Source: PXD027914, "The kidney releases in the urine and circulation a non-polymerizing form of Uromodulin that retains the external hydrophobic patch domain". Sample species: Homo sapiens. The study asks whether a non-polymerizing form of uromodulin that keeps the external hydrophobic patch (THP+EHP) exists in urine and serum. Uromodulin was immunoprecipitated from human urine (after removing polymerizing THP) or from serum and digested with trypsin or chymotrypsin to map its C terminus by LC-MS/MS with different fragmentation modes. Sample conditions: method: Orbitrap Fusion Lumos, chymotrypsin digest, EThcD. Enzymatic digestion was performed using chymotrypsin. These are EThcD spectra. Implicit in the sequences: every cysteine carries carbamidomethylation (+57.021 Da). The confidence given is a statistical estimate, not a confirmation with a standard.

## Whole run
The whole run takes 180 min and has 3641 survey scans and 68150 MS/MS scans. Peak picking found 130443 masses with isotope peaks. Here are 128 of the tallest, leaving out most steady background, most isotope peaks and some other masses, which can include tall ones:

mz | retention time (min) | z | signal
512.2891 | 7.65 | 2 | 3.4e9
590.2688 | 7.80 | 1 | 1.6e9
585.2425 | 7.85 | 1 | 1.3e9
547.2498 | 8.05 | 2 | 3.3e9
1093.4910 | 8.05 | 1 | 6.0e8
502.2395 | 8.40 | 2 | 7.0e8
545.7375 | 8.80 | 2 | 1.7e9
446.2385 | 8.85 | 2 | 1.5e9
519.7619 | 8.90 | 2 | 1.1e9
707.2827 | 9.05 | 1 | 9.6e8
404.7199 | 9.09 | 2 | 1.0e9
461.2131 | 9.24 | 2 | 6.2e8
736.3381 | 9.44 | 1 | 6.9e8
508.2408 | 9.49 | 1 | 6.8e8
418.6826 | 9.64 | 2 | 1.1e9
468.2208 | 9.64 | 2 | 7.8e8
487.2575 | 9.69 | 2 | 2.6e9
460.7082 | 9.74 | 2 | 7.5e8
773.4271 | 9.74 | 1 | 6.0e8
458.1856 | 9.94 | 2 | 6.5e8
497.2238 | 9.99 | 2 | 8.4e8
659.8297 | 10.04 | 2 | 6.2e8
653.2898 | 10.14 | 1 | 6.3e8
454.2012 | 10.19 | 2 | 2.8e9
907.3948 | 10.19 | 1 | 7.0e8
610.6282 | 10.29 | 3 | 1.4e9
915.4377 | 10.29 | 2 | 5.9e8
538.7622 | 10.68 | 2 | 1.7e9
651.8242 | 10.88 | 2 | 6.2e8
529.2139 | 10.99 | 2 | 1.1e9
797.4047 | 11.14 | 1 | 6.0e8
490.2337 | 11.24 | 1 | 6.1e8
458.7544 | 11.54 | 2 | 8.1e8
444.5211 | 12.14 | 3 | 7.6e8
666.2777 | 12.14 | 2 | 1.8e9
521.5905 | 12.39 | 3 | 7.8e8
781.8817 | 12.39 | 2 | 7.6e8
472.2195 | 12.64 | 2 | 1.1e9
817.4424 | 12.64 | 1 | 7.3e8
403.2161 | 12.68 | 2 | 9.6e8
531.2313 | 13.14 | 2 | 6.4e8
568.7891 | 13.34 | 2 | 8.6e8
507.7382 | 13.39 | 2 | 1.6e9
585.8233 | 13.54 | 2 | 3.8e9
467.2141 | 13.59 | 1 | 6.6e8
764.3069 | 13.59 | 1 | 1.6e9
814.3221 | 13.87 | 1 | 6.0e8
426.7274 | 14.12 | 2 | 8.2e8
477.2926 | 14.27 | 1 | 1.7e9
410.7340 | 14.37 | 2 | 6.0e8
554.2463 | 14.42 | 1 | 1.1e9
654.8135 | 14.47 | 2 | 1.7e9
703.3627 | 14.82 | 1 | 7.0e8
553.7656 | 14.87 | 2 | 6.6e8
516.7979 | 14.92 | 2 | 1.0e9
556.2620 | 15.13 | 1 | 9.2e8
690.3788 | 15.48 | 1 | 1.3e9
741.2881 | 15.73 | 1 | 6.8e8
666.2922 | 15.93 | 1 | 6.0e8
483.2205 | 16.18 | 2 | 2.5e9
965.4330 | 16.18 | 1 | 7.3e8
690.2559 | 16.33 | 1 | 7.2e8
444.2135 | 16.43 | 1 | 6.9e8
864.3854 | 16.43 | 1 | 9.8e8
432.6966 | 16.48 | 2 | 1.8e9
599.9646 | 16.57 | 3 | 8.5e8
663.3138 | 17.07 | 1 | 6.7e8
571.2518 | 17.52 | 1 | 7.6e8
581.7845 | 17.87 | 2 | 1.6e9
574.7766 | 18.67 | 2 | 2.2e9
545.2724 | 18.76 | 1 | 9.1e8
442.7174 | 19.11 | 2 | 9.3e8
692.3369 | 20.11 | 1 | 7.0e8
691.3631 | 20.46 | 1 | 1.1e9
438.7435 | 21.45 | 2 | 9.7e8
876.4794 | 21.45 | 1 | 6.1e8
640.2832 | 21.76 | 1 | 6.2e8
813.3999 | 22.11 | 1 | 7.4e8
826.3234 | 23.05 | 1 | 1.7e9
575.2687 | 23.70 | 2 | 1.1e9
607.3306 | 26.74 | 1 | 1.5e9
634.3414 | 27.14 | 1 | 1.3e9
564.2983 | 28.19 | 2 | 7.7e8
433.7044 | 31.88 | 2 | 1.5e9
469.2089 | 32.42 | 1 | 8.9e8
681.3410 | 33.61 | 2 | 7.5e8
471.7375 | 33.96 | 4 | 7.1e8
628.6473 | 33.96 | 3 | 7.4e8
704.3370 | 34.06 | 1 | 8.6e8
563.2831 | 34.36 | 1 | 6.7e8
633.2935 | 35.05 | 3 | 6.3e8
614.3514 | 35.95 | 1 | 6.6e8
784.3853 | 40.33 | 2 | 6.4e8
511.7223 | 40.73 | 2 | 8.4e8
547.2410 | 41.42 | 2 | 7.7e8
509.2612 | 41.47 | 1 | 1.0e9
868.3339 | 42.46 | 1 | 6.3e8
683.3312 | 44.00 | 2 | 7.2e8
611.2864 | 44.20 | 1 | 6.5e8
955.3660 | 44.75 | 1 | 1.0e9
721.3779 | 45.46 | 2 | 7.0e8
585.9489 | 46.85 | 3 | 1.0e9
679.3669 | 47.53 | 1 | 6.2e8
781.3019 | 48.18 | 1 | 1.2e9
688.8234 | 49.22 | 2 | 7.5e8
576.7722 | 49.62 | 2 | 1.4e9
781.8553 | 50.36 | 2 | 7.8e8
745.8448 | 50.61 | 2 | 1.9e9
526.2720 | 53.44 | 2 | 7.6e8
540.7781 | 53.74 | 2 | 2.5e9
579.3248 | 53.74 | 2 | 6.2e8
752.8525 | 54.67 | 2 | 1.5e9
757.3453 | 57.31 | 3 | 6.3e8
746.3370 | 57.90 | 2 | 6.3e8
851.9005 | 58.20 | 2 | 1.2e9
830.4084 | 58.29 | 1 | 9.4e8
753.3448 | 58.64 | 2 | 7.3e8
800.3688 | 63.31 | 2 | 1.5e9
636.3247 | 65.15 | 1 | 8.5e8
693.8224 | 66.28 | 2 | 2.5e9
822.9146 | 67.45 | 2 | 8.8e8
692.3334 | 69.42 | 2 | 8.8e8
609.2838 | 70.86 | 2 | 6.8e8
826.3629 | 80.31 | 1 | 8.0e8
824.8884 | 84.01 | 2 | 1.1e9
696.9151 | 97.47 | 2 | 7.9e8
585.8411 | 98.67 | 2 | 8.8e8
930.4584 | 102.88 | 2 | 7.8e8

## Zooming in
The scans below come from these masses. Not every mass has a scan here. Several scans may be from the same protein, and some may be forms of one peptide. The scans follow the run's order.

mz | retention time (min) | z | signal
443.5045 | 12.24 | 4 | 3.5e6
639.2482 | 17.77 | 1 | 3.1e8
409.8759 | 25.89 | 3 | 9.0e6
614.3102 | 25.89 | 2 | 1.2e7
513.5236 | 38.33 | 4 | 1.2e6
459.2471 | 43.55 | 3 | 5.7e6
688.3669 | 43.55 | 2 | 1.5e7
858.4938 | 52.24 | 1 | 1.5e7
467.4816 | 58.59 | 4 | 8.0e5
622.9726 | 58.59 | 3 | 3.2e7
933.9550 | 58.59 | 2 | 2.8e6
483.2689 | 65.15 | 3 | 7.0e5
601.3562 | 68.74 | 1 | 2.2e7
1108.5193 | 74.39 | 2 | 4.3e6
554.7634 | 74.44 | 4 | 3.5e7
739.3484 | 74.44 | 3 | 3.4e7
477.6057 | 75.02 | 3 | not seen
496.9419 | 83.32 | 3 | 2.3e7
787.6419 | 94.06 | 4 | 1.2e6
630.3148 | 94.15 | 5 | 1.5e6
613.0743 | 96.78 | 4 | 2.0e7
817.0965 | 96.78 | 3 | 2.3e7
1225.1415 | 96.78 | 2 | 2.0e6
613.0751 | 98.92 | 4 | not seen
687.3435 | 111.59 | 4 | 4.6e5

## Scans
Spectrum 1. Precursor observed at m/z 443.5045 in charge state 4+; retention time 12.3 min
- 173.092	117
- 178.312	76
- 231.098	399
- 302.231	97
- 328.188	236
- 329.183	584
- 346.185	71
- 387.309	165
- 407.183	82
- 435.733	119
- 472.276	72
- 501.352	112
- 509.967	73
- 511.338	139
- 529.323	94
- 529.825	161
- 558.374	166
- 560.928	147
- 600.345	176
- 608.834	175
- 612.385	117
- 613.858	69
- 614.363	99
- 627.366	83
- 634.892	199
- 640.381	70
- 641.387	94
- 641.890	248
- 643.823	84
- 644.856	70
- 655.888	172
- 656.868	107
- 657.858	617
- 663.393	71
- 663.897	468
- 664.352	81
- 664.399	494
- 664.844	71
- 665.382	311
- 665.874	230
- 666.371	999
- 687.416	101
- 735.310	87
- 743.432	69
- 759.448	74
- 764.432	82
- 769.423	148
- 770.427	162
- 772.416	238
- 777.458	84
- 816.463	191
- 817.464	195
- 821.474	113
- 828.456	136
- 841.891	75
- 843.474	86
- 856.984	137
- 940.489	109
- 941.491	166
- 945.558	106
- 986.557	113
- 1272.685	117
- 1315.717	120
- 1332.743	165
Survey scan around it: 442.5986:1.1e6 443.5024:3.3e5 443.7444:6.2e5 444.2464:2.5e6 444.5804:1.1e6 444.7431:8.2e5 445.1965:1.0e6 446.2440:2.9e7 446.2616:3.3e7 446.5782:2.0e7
Fragment annotation: nothing assigned
Matches: unidentified

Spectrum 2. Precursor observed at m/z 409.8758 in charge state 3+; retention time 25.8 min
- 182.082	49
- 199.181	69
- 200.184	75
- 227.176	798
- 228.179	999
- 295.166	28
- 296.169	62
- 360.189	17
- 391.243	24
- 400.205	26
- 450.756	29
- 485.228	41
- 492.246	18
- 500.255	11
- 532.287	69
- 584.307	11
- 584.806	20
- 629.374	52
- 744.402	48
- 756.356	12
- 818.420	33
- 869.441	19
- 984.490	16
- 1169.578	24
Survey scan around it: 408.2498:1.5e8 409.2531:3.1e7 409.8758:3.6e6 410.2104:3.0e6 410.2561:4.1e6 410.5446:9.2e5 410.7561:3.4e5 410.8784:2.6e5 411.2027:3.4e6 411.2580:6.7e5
Fragment annotation:
182.082 y_1 +Y
500.255 y_7^2+
485.228 z_3 +RYY
756.356 z_5 +RD
869.441 z_6 +L
492.246 z_7^2+ +N
360.189 c_3 +IDN
629.374 c_5 +LR
744.402 c_6 +D
450.756 c_7^2+ +R
532.287 c_8^2+ +Y
984.490 z_7+1
Matches: {"IDNLRDRYY": "90%"}
From: Collagen alpha-1(VI) chain (COL6A1, P12109)

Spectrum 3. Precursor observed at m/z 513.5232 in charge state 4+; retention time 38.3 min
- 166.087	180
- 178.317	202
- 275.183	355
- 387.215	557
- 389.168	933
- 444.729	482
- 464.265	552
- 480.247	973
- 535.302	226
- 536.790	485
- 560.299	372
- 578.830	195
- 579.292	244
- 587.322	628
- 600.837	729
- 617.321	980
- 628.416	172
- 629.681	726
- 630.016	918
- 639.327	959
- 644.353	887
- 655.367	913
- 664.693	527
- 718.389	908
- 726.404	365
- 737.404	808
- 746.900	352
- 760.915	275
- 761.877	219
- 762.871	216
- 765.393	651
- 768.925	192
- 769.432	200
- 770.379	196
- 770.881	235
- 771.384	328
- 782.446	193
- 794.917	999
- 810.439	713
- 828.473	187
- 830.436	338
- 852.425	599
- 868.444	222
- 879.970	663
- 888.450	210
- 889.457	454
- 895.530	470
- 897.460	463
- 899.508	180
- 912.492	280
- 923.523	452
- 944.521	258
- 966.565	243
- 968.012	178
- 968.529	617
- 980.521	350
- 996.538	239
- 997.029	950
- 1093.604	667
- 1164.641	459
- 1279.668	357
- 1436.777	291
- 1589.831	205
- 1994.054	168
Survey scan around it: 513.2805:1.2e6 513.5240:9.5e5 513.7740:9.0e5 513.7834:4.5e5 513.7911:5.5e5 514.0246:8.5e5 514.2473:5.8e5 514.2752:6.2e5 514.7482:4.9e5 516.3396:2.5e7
Fragment annotation:
868.444 y_8
996.538 y_9 +K
726.404 y_13^2+
897.460 y_17^2+
464.265 z_4
579.292 z_5 +D
765.393 z_7 +SV
852.425 z_8 +S
980.521 z_9 +K
1093.604 z_10 +L
1164.641 z_11 +A
1279.668 z_12 +D
718.389 z_13^2+ +R
746.900 z_14^2+ +G
889.457 z_17^2+ +MPG
275.183 c_2 +TR
560.299 c_5 +MPG
617.321 c_6 +G
387.215 c_7^2+ +R
888.450 c_8 +D
444.729 c_8^2+
480.247 c_9^2+ +A
536.790 c_10^2+ +L
600.837 c_11^2+ +K
644.353 c_12^2+ +S
737.404 c_14^2+ +SV
794.917 c_15^2+ +D
830.436 c_16^2+ +A
879.970 c_17^2+ +V
629.681 c_18^3+ +K
1436.777 z_13+1
389.168 int SSVD
630.016 c_18^3+ 13C
Matches: {"TRMPGGRDALKSSVDAVKY": "99%"}
From: Collagen alpha-1(VI) chain (COL6A1, P12109)

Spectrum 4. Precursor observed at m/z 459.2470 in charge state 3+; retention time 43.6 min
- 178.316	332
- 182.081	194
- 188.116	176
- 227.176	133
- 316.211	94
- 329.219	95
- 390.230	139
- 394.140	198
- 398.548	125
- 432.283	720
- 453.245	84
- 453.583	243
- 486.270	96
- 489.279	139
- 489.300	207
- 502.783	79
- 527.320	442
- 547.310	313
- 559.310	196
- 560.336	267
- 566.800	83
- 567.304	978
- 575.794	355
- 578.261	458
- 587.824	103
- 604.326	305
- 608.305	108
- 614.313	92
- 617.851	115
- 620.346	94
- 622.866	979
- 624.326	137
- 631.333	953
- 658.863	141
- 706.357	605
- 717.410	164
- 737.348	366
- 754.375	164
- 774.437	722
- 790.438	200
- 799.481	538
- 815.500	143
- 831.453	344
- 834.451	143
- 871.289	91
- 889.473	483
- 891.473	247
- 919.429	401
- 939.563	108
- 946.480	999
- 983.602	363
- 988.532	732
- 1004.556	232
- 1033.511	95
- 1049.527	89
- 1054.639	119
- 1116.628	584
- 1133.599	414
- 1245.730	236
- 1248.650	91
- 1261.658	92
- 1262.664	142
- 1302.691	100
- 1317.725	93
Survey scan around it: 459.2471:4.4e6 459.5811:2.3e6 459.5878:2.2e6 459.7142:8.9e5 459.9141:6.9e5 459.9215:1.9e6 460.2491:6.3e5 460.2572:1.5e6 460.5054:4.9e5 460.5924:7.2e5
Fragment annotation:
559.310 y_5
815.500 y_7 +KK
486.270 z_4
799.481 z_7 +KKG
983.602 z_9 +AI
394.140 c_3 +TDC
578.261 c_5 +AI
706.357 c_6 +K
834.451 c_7 +K
891.473 c_8 +G
1004.556 c_9 +L
502.783 c_9^2+
1133.599 c_10 +E
567.304 c_10^2+
1261.658 c_11 +Q
631.333 c_11^2+
453.245 parent-18^3+
1262.664 c_11 13C
Matches: {"TDCAIKKGLEQL": "99%"}
From: Collagen alpha-1(VI) chain (COL6A1, P12109)

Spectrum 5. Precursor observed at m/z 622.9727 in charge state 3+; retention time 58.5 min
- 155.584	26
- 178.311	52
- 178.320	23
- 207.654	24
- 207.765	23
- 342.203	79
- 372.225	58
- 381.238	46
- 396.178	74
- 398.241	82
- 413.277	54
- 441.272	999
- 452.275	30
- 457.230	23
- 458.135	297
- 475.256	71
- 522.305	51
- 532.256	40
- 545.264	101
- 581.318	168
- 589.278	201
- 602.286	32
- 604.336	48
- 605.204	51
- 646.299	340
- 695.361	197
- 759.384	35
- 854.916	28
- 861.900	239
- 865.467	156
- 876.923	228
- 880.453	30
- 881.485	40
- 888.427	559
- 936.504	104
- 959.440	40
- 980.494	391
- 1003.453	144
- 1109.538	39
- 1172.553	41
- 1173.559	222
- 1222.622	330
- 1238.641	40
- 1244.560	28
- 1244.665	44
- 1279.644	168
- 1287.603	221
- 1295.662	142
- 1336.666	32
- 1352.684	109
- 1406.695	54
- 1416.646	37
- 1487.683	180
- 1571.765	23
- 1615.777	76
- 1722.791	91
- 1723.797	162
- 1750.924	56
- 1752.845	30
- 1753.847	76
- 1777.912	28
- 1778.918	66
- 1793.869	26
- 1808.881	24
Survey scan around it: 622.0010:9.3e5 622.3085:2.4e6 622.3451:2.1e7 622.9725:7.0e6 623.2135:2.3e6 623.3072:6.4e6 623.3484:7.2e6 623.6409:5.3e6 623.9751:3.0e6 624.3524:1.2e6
Fragment annotation:
881.485 y_8
1238.641 y_11 +LED
1295.662 y_12 +G
1352.684 y_13 +G
381.238 z_3 +KHL
452.275 z_4 +A
581.318 z_5 +E
695.361 z_6 +N
865.467 z_8 +AV
980.494 z_9 +D
1109.538 z_10 +E
1222.622 z_11 +L
1279.644 z_12 +G
1336.666 z_13 +G
1722.791 z_16 +EPC
861.900 z_16^2+
372.225 c_3 +KEP
532.256 c_4 +C
589.278 c_5 +G
646.299 c_6 +G
759.384 c_7 +L
888.427 c_8 +E
1003.453 c_9 +D
1173.559 c_11 +AV
1287.603 c_12 +N
1416.646 c_13 +E
1487.683 c_14 +A
1615.777 c_15 +K
1752.845 c_16 +H
876.923 c_16^2+
1723.797 z_16+1
1172.553 c_11-1
Matches: {"KEPCGGLEDAVNEAKHL": "99%"}
From: Collagen alpha-1(VI) chain (COL6A1, P12109)

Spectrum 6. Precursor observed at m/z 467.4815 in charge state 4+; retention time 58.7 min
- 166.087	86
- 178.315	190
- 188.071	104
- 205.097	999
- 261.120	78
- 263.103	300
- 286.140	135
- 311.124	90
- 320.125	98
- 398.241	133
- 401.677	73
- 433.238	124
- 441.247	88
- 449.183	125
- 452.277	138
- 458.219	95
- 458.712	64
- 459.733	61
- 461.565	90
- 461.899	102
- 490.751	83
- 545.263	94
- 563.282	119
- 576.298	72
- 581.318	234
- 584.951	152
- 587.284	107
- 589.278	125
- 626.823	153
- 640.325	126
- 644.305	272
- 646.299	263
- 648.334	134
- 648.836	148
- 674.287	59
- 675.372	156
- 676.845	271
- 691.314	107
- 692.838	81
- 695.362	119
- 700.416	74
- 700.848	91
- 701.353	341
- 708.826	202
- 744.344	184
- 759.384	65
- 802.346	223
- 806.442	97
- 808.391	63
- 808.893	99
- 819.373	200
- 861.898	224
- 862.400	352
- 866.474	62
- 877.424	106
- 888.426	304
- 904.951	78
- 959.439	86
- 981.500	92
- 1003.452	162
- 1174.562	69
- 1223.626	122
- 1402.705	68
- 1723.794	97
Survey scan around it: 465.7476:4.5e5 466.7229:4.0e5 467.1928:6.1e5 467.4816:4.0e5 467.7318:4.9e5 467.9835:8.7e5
Same neutral mass as scan 5, at another charge and at about the same time. Recurring here: that scan's c_6, c_7, c_8, c_9, z_4, z_5, z_6 and z_16^2+.
Fragment annotation:
441.247 y_8^2+
563.282 y_10^2+ +ED
648.334 y_12^2+ +GL
676.845 y_13^2+ +G
452.277 z_4
581.318 z_5 +E
695.362 z_6 +N
433.238 z_8^2+ +AV
490.751 z_9^2+ +D
640.325 z_12^2+ +GLE
861.898 z_16^2+
589.278 c_5
646.299 c_6 +G
759.384 c_7 +L
888.426 c_8 +E
1003.452 c_9 +D
587.284 c_11^2+ +AV
644.305 c_12^2+ +N
708.826 c_13^2+ +E
744.344 c_14^2+ +A
808.391 c_15^2+ +K
584.951 c_16^3+ +H
866.474 z_8+1
981.500 z_9+1
1223.626 z_11+1
1723.794 z_16+1
691.314 b_13-18^2+
286.140 int DAV
648.836 y_12^2+ 13C
808.893 c_15^2+ 13C
862.400 z_16^2+ 13C
Matches: {"KEPCGGLEDAVNEAKHL": "99%"}
From: Collagen alpha-1(VI) chain (COL6A1, P12109)

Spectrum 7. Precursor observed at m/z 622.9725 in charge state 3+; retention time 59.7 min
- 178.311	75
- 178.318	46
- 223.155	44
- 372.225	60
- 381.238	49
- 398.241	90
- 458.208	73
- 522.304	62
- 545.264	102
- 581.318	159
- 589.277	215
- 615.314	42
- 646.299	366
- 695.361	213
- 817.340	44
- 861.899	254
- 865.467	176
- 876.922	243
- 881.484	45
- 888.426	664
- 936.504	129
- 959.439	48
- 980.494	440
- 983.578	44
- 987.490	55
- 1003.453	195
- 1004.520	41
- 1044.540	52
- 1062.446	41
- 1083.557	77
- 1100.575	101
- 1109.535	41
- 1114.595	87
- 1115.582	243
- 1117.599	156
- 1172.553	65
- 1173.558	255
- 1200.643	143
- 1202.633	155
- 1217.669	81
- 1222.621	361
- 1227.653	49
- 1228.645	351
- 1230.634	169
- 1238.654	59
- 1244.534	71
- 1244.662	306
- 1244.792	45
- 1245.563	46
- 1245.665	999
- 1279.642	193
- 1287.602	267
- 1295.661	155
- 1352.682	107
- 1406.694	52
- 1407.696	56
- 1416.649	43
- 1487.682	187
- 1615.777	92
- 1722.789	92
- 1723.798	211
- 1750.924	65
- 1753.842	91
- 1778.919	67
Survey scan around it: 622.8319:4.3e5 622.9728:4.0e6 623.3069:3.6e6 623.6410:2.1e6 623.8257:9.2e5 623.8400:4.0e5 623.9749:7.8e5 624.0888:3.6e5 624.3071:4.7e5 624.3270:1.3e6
The same precursor as scan 5. Shared peaks include scan 5's z_6, z_8, z_9, z_10, z_11, z_12, z_16 and z_16^2+.
Fragment annotation:
881.484 y_8
1295.661 y_12
1352.682 y_13 +G
381.238 z_3 +KHL
581.318 z_5 +EA
695.361 z_6 +N
865.467 z_8 +AV
980.494 z_9 +D
1109.535 z_10 +E
1222.621 z_11 +L
1279.642 z_12 +G
1722.789 z_16
861.899 z_16^2+
372.225 c_3 +KEP
589.277 c_5 +CG
646.299 c_6 +G
888.426 c_8 +LE
1003.453 c_9 +D
1173.558 c_11 +AV
1287.602 c_12 +N
1416.649 c_13 +E
1487.682 c_14 +A
1615.777 c_15 +K
876.922 c_16^2+ +H
1723.798 z_16+1
1172.553 c_11-1
Matches: {"KEPCGGLEDAVNEAKHL": "99%"}
From: Collagen alpha-1(VI) chain (COL6A1, P12109)

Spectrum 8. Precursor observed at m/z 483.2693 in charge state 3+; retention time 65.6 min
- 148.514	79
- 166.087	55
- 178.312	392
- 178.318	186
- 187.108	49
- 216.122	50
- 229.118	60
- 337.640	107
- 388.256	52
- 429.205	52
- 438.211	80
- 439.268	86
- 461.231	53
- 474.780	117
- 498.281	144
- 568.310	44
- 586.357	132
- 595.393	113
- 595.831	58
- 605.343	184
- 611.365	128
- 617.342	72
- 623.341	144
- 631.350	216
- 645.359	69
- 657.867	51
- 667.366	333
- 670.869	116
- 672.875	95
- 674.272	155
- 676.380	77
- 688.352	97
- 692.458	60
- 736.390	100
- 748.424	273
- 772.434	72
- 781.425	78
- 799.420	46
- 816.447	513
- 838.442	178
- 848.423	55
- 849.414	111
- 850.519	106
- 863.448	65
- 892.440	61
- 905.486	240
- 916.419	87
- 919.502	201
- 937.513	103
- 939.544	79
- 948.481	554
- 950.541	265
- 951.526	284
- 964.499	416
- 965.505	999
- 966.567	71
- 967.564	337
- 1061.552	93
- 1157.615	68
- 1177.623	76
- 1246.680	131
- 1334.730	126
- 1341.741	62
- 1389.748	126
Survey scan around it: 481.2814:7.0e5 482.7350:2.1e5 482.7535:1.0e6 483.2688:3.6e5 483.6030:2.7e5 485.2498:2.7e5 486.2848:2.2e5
Fragment annotation:
595.831 y_10^2+
631.350 y_11^2+ +A
498.281 z_4
611.365 z_5 +L
748.424 z_6 +H
863.448 z_7 +D
1061.552 z_9 +TP
623.341 z_11^2+ +AI
672.875 z_12^2+ +V
187.108 b_2 +SV
388.256 c_4
586.357 c_6 +TP
838.442 c_8 +DH
951.526 c_9 +L
1177.623 c_11 +EP
667.366 c_12^2+ +R
1246.680 z_11+1
Matches: {"SVAITPDHLEPRL": "99%"}
From: Collagen alpha-1(VI) chain (COL6A1, P12109)

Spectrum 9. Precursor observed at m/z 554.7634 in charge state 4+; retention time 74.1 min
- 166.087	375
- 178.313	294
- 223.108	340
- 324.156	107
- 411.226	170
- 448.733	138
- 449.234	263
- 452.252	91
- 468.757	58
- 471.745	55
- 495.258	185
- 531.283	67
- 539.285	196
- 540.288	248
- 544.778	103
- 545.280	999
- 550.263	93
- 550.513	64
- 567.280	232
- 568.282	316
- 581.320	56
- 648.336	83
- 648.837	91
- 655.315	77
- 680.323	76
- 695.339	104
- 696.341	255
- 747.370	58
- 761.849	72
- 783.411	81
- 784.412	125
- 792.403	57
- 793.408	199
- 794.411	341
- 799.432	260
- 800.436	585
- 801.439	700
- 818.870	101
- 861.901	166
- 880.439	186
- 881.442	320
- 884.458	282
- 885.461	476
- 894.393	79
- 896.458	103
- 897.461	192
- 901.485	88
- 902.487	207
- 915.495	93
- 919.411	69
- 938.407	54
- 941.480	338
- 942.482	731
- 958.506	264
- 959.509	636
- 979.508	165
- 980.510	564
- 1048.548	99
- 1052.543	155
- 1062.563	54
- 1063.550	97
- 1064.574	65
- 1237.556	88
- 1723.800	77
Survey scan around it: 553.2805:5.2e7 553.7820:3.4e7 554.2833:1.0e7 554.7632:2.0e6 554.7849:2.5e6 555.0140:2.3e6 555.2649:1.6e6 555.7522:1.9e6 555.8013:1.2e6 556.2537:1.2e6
Against scan 6, the neutral mass is about 349.13 Da heavier. Shared peaks include scan 6's y_12^2+, z_5 and z_16^2+. Shifted by that mass, divided by the ion's charge: that scan's c_5 to 938.407 (c_8 here), c_8 to 1237.556 (c_11 here), c_11^2+ to 761.849 (c_14^2+ here), c_12^2+ to 818.870 (c_15^2+ here).
Fragment annotation:
648.336 y_12^2+
696.341 y_19^3+
581.320 z_5
861.901 z_16^2+
495.258 c_4
938.407 c_8
1237.556 c_11 +GLE
761.849 c_14^2+ +DAV
818.870 c_15^2+ +N
1723.800 z_16+1
550.263 parent-18^4+
550.513 parent-17^4+
648.837 y_12^2+ 13C
Matches: {"EGYKEPCGGLEDAVNEAKHL": "90%"}
From: Collagen alpha-1(VI) chain (COL6A1, P12109)

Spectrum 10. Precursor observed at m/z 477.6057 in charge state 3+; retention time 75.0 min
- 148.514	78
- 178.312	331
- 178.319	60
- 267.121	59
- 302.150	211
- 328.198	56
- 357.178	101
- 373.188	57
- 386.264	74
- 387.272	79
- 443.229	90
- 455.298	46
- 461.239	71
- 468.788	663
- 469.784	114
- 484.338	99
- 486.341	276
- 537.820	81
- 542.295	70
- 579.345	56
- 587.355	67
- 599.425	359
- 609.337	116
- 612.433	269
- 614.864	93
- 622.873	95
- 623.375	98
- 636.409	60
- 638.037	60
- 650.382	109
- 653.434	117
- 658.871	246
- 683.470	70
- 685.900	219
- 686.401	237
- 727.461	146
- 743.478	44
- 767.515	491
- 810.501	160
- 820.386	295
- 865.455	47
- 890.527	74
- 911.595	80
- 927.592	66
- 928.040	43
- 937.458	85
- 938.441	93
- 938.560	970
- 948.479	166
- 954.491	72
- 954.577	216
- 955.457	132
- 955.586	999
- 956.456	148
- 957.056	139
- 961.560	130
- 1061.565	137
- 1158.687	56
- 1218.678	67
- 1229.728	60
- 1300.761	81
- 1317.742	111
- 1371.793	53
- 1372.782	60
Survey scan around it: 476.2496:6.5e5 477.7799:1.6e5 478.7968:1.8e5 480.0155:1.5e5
Fragment annotation:
387.272 y_3 +RVL
743.478 y_6 +DKI
537.820 y_9^2+ +PAY
587.355 y_10^2+ +V
622.873 y_11^2+ +A
484.338 z_4
612.433 z_5 +K
727.461 z_6 +D
890.527 z_7 +Y
961.560 z_8 +A
579.345 z_10^2+ +VP
614.864 z_11^2+ +A
650.382 z_12^2+ +A
357.178 b_4
542.295 c_6
820.386 c_8 +YD
948.479 c_9 +K
1061.565 c_10 +I
609.337 c_11^2+ +R
658.871 c_12^2+ +V
1158.687 z_10+1
1229.728 z_11+1
1300.761 z_12+1
623.375 y_11^2+ 13C
Matches: {"DAAVPAYDKIRVL": "99%"}
From: Syntaxin-binding protein 2 (STXBP2, Q15833)

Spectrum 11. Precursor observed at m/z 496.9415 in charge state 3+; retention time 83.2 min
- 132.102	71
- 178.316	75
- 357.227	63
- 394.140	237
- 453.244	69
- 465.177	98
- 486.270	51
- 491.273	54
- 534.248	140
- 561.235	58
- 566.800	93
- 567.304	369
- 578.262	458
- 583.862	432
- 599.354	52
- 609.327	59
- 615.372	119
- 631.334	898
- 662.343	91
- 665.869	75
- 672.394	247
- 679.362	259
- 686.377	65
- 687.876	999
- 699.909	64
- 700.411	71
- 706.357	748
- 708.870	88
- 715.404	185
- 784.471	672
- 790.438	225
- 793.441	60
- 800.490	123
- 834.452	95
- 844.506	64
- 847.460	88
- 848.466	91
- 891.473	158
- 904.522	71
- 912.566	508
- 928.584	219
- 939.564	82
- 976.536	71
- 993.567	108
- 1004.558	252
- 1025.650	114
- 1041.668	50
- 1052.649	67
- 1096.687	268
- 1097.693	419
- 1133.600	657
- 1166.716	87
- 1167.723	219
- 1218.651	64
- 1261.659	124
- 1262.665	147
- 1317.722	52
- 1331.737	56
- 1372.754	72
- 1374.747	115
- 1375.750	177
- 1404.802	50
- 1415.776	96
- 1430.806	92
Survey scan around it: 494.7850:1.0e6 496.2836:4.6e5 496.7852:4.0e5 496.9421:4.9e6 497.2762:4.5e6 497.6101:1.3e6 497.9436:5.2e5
Against scan 4, this peptide measures about 113.08 Da heavier. Recurring here: that scan's c_6, c_7, c_8, c_9, c_10, c_10^2+, c_11 and c_11^2+. Shifted by that mass: scan 4's y_5 to 672.394 (y_6 here), y_7 to 928.584 (y_8 here), z_4 to 599.354 (z_5 here), z_7 to 912.566 (z_8 here), z_9 to 1096.687 (z_10 here).
Fragment annotation:
132.102 y_1 +L
615.372 y_5
672.394 y_6 +G
800.490 y_7 +K
928.584 y_8 +K
1041.668 y_9 +I
357.227 z_3 +QLL
486.270 z_4 +E
599.354 z_5 +L
784.471 z_7 +KG
912.566 z_8 +K
1025.650 z_9 +I
1096.687 z_10 +A
686.377 z_12^2+ +DC
561.235 b_5
679.362 b_12^2+
394.140 c_3 +TDC
465.177 c_4 +A
578.262 c_5 +I
706.357 c_6 +K
834.452 c_7 +K
891.473 c_8 +G
1004.558 c_9 +L
1133.600 c_10 +E
567.304 c_10^2+
1261.659 c_11 +Q
631.334 c_11^2+
1374.747 c_12 +L
687.876 c_12^2+
1097.693 z_10+1
1372.754 z_12+1
1262.665 c_11 13C
1375.750 c_12 13C
Matches: {"TDCAIKKGLEQLL": "99%"}
From: Collagen alpha-1(VI) chain (COL6A1, P12109)

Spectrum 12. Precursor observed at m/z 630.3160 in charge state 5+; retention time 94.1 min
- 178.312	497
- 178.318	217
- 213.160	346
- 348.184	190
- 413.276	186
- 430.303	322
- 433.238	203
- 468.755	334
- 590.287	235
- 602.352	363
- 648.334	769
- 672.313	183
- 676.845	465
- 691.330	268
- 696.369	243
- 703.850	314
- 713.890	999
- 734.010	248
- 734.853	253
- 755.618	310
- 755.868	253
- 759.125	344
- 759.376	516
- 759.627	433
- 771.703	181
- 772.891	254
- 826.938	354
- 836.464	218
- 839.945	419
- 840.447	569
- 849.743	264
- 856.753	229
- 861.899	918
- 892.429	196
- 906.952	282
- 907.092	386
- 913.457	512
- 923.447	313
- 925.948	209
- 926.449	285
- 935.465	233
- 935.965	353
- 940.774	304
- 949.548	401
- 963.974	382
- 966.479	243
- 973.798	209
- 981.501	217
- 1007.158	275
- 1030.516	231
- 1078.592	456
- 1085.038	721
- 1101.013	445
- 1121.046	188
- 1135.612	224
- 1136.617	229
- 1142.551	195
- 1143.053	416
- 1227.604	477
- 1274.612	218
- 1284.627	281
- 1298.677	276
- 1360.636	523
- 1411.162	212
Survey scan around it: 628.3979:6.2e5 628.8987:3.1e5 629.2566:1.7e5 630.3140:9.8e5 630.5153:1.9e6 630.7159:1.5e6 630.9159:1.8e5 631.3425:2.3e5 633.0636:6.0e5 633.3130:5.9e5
Relative to scan 9, this peptide measures about 931.52 Da heavier. Recurring here: that scan's y_12^2+ and z_16^2+. Moved by the same mass, divided by the ion's charge: scan 9's c_14^2+ to 1227.604 (c_23^2+ here), c_15^2+ to 1284.627 (c_24^2+ here).
Fragment annotation:
648.334 y_12^2+
676.845 y_13^2+ +G
348.184 z_6^2+
433.238 z_8^2+ +AV
861.899 z_16^2+
925.948 z_17^2+ +K
734.010 z_20^3+ +EGY
771.703 z_21^3+ +L
849.743 z_23^3+ +HP
907.092 z_25^3+ +DG
940.774 z_26^3+ +T
973.798 z_27^3+ +V
213.160 b_2 +IV
413.276 b_4 +VT
430.303 c_4
602.352 c_6 +DG
836.464 c_8 +HP
949.548 c_9 +L
1078.592 c_10 +E
1135.612 c_11 +G
1298.677 c_12 +Y
713.890 c_13^2+ +K
826.938 c_15^2+ +EP
906.952 c_16^2+ +C
935.465 c_17^2+ +G
963.974 c_18^2+ +G
1085.038 c_20^2+ +LE
1142.551 c_21^2+ +D
1227.604 c_23^2+ +AV
1284.627 c_24^2+ +N
856.753 c_24^3+
923.447 c_26^3+ +EA
981.501 z_9+1
696.369 b_13-18^2+
926.449 z_17^2+ 13C
935.965 c_17^2+ 13C
1136.617 c_11 13C
1143.053 c_21^2+ 13C
Matches: {"IVVTDGHPLEGYKEPCGGLEDAVNEAKHL": "99%"}
From: Collagen alpha-1(VI) chain (COL6A1, P12109)

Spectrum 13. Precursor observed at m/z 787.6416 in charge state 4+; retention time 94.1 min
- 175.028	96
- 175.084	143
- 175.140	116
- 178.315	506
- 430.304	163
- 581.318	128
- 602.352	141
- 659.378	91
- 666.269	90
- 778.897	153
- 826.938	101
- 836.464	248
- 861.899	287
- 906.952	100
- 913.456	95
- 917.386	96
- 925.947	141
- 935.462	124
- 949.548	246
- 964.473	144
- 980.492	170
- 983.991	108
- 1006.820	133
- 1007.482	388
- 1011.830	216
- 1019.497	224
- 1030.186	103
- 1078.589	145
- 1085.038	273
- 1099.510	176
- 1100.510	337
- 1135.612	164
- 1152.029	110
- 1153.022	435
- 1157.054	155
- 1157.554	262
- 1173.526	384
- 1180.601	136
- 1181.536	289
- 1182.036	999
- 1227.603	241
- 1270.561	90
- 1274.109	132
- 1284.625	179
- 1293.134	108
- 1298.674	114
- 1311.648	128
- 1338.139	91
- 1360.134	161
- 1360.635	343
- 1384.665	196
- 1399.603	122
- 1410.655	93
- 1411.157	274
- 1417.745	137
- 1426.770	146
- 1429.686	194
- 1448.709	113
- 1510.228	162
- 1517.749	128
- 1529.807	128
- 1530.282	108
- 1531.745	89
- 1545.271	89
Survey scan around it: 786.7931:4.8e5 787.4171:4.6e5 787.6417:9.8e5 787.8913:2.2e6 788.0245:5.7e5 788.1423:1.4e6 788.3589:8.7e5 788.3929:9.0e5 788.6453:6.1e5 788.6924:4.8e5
The same neutral mass as scan 12, at another charge and at about the same time. Shared peaks include that scan's c_15^2+, c_16^2+, c_17^2+, c_20^2+, c_23^2+, c_24^2+, z_16^2+ and z_17^2+.
Fragment annotation:
581.318 z_5
980.492 z_9
861.899 z_16^2+
925.947 z_17^2+ +K
1007.482 z_18^2+ +Y
1100.510 z_20^2+ +EG
1157.054 z_21^2+ +L
1274.109 z_23^2+ +HP
1360.134 z_25^2+ +DG
1410.655 z_26^2+ +T
1006.820 z_28^3+ +VV
430.304 c_4
602.352 c_6 +DG
836.464 c_8 +HP
949.548 c_9 +L
1078.589 c_10 +E
1135.612 c_11 +G
1298.674 c_12 +Y
1426.770 c_13 +K
826.938 c_15^2+ +EP
906.952 c_16^2+ +C
935.462 c_17^2+ +G
1085.038 c_20^2+ +GLE
1227.603 c_23^2+ +DAV
1284.625 c_24^2+ +N
1384.665 c_26^2+ +EA
1448.709 c_27^2+ +K
1011.830 c_28^3+ +H
1099.510 y_20-18^2+
1157.554 z_21^2+ 13C
1360.635 z_25^2+ 13C
1411.157 z_26^2+ 13C
Matches: {"IVVTDGHPLEGYKEPCGGLEDAVNEAKHL": "99%"}
From: Collagen alpha-1(VI) chain (COL6A1, P12109)

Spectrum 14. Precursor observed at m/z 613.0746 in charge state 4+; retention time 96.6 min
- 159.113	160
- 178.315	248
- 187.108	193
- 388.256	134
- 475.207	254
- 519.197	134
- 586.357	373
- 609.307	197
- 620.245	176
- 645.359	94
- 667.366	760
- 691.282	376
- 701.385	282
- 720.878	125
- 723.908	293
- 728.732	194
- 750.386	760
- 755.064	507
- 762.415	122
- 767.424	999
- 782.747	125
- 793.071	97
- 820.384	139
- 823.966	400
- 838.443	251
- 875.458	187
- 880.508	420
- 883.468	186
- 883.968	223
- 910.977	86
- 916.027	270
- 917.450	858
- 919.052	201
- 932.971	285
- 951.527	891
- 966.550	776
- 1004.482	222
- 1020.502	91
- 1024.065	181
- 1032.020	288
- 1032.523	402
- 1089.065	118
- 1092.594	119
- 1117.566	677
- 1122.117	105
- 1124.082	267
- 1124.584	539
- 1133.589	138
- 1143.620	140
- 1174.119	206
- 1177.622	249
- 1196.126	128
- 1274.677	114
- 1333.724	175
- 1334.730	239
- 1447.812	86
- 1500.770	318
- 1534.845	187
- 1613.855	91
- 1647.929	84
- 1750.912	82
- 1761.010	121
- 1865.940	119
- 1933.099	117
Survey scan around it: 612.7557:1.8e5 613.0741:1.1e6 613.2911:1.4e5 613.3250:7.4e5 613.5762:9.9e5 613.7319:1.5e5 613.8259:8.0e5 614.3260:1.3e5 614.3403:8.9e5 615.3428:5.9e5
Relative to scan 8, this peptide measures about 1001.48 Da heavier. The peaks in common include scan 8's b_2, c_4, c_6, c_8, c_9, c_11 and c_12^2+. Shifted by that mass, divided by the ion's charge: that scan's z_11^2+ to 1124.082 (z_20^2+ here).
Fragment annotation:
820.384 y_7
1020.502 y_9 +SI
1133.589 y_10 +L
883.468 y_15^2+
755.064 y_20^3+
519.197 z_4
620.245 z_5 +T
691.282 z_6 +A
917.450 z_8 +II
1004.482 z_9 +S
1117.566 z_10 +L
750.386 z_13^2+ +EPR
875.458 z_15^2+ +HL
932.971 z_16^2+ +D
1032.020 z_18^2+ +TP
1124.082 z_20^2+ +AI
782.747 z_21^3+ +V
187.108 b_2 +SV
388.256 c_4
586.357 c_6 +TP
701.385 c_7 +D
838.443 c_8 +H
951.527 c_9 +L
1177.622 c_11 +EP
1333.724 c_12 +R
667.366 c_12^2+
723.908 c_13^2+ +L
767.424 c_14^2+ +S
823.966 c_15^2+ +I
880.508 c_16^2+ +I
916.027 c_17^2+ +A
966.550 c_18^2+ +T
1024.065 c_19^2+ +D
1092.594 c_20^2+ +H
728.732 c_20^3+
762.415 c_21^3+ +T
1274.677 z_11+1
1500.770 z_13+1
1613.855 z_14+1
1750.912 z_15+1
1865.940 z_16+1
159.113 a_2
883.968 y_15^2+ 13C
1032.523 z_18^2+ 13C
1124.584 z_20^2+ 13C
1334.730 c_12 13C
Matches: {"SVAITPDHLEPRLSIIATDHTY": "99%"}
From: Collagen alpha-1(VI) chain (COL6A1, P12109)

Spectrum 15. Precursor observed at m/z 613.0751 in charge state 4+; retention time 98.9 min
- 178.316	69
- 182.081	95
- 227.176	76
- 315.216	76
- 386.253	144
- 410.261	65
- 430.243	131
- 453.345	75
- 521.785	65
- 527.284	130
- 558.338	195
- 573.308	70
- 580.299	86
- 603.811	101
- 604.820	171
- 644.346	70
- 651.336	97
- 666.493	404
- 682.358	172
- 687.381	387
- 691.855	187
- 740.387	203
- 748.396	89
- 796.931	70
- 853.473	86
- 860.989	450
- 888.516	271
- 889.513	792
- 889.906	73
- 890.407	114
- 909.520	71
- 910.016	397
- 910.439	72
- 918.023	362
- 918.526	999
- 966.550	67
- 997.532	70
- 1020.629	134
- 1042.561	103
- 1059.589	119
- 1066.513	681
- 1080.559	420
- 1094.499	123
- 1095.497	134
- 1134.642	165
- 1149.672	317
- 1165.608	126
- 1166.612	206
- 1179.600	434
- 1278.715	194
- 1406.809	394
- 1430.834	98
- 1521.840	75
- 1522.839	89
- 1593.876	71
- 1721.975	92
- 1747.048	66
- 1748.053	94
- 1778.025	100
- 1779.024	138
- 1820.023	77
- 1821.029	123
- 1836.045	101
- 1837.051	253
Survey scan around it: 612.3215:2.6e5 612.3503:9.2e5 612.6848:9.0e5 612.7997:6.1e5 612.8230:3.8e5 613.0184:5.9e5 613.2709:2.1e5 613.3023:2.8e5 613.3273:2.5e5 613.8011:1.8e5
Fragment annotation:
182.081 y_1 +Y
1080.559 c_10
966.550 c_18^2+
Matches: {"SVAITPDHLEPRLSIIATDHTY": "60%"}
From: Collagen alpha-1(VI) chain (COL6A1, P12109), if the peptide is right

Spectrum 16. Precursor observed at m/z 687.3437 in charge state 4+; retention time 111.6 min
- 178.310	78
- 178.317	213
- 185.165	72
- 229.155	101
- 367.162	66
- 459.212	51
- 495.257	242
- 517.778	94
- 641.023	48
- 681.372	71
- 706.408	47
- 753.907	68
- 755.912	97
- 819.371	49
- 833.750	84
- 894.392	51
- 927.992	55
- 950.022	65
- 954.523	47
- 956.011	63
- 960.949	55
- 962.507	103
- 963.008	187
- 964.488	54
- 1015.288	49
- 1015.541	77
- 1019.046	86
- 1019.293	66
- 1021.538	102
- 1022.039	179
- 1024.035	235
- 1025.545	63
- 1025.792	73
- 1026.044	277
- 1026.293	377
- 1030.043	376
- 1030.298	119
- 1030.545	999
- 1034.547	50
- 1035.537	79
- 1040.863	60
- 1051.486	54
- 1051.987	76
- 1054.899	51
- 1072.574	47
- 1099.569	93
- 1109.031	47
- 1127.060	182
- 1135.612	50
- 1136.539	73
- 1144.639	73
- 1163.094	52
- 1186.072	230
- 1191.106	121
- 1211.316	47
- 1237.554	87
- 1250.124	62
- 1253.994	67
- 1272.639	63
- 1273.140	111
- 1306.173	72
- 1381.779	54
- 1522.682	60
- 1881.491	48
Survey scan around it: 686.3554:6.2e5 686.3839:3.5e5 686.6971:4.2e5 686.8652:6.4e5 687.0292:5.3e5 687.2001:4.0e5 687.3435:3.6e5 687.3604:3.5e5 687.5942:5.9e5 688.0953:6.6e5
Relative to scan 9, this peptide measures about 530.32 Da heavier. The peaks in common include scan 9's c_4 and c_11. Shifted by that mass, divided by the ion's charge: that scan's z_16^2+ to 1127.060 (z_21^2+ here).
Fragment annotation:
706.408 y_13^2+
755.912 z_14^2+
1127.060 z_21^2+
1191.106 z_22^2+ +K
1272.639 z_23^2+ +Y
367.162 c_3 +EGY
495.257 c_4 +K
1237.554 c_11
1522.682 c_14 +DAV
1051.486 c_19^2+
1136.539 c_21^2+ +LG
1186.072 c_22^2+ +V
1250.124 c_23^2+ +K
833.750 c_23^3+
1051.987 c_19^2+ 13C
1273.140 z_23^2+ 13C
Matches: {"EGYKEPCGGLEDAVNEAKHLGVKVF": "90%"}
From: Collagen alpha-1(VI) chain (COL6A1, P12109)

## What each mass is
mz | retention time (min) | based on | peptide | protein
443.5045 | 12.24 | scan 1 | no label | -
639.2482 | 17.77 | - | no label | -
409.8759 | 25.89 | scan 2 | IDNLRDRYY | COL6A1
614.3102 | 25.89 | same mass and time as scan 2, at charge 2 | IDNLRDRYY | COL6A1
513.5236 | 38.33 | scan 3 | TRMPGGRDALKSSVDAVKY | COL6A1
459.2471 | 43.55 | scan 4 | TDCAIKKGLEQL | COL6A1
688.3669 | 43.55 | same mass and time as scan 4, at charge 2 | TDCAIKKGLEQL | COL6A1
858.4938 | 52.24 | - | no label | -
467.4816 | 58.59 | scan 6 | KEPCGGLEDAVNEAKHL | COL6A1
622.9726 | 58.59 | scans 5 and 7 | KEPCGGLEDAVNEAKHL | COL6A1
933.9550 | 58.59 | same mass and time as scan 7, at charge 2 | KEPCGGLEDAVNEAKHL | COL6A1
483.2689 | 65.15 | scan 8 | SVAITPDHLEPRL | COL6A1
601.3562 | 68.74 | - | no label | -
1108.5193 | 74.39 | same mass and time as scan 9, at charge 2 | EGYKEPCGGLEDAVNEAKHL | COL6A1
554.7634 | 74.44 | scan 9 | EGYKEPCGGLEDAVNEAKHL | COL6A1
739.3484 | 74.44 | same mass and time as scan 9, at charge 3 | EGYKEPCGGLEDAVNEAKHL | COL6A1
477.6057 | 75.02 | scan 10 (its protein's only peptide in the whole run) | DAAVPAYDKIRVL | STXBP2 (rests on one peptide)
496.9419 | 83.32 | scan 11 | TDCAIKKGLEQLL | COL6A1
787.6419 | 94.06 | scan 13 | IVVTDGHPLEGYKEPCGGLEDAVNEAKHL | COL6A1
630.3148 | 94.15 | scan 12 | IVVTDGHPLEGYKEPCGGLEDAVNEAKHL | COL6A1
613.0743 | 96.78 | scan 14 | SVAITPDHLEPRLSIIATDHTY | COL6A1
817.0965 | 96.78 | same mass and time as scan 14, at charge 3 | SVAITPDHLEPRLSIIATDHTY | COL6A1
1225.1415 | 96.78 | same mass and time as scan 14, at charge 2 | SVAITPDHLEPRLSIIATDHTY | COL6A1
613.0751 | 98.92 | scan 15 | SVAITPDHLEPRLSIIATDHTY (uncertain) | COL6A1, if the peptide is right
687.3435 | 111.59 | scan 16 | EGYKEPCGGLEDAVNEAKHLGVKVF | COL6A1

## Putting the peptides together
- Scans 2, 3, 4, 5, 6, 7, 8, 9, 11, 12, 13, 14 and 16: 10 peptides of Collagen alpha-1(VI) chain (COL6A1, P12109). These scans cover residues 70-78, 104-122, 129-141 and 154-209 of its 1028 residues. Scan 15 may belong here too.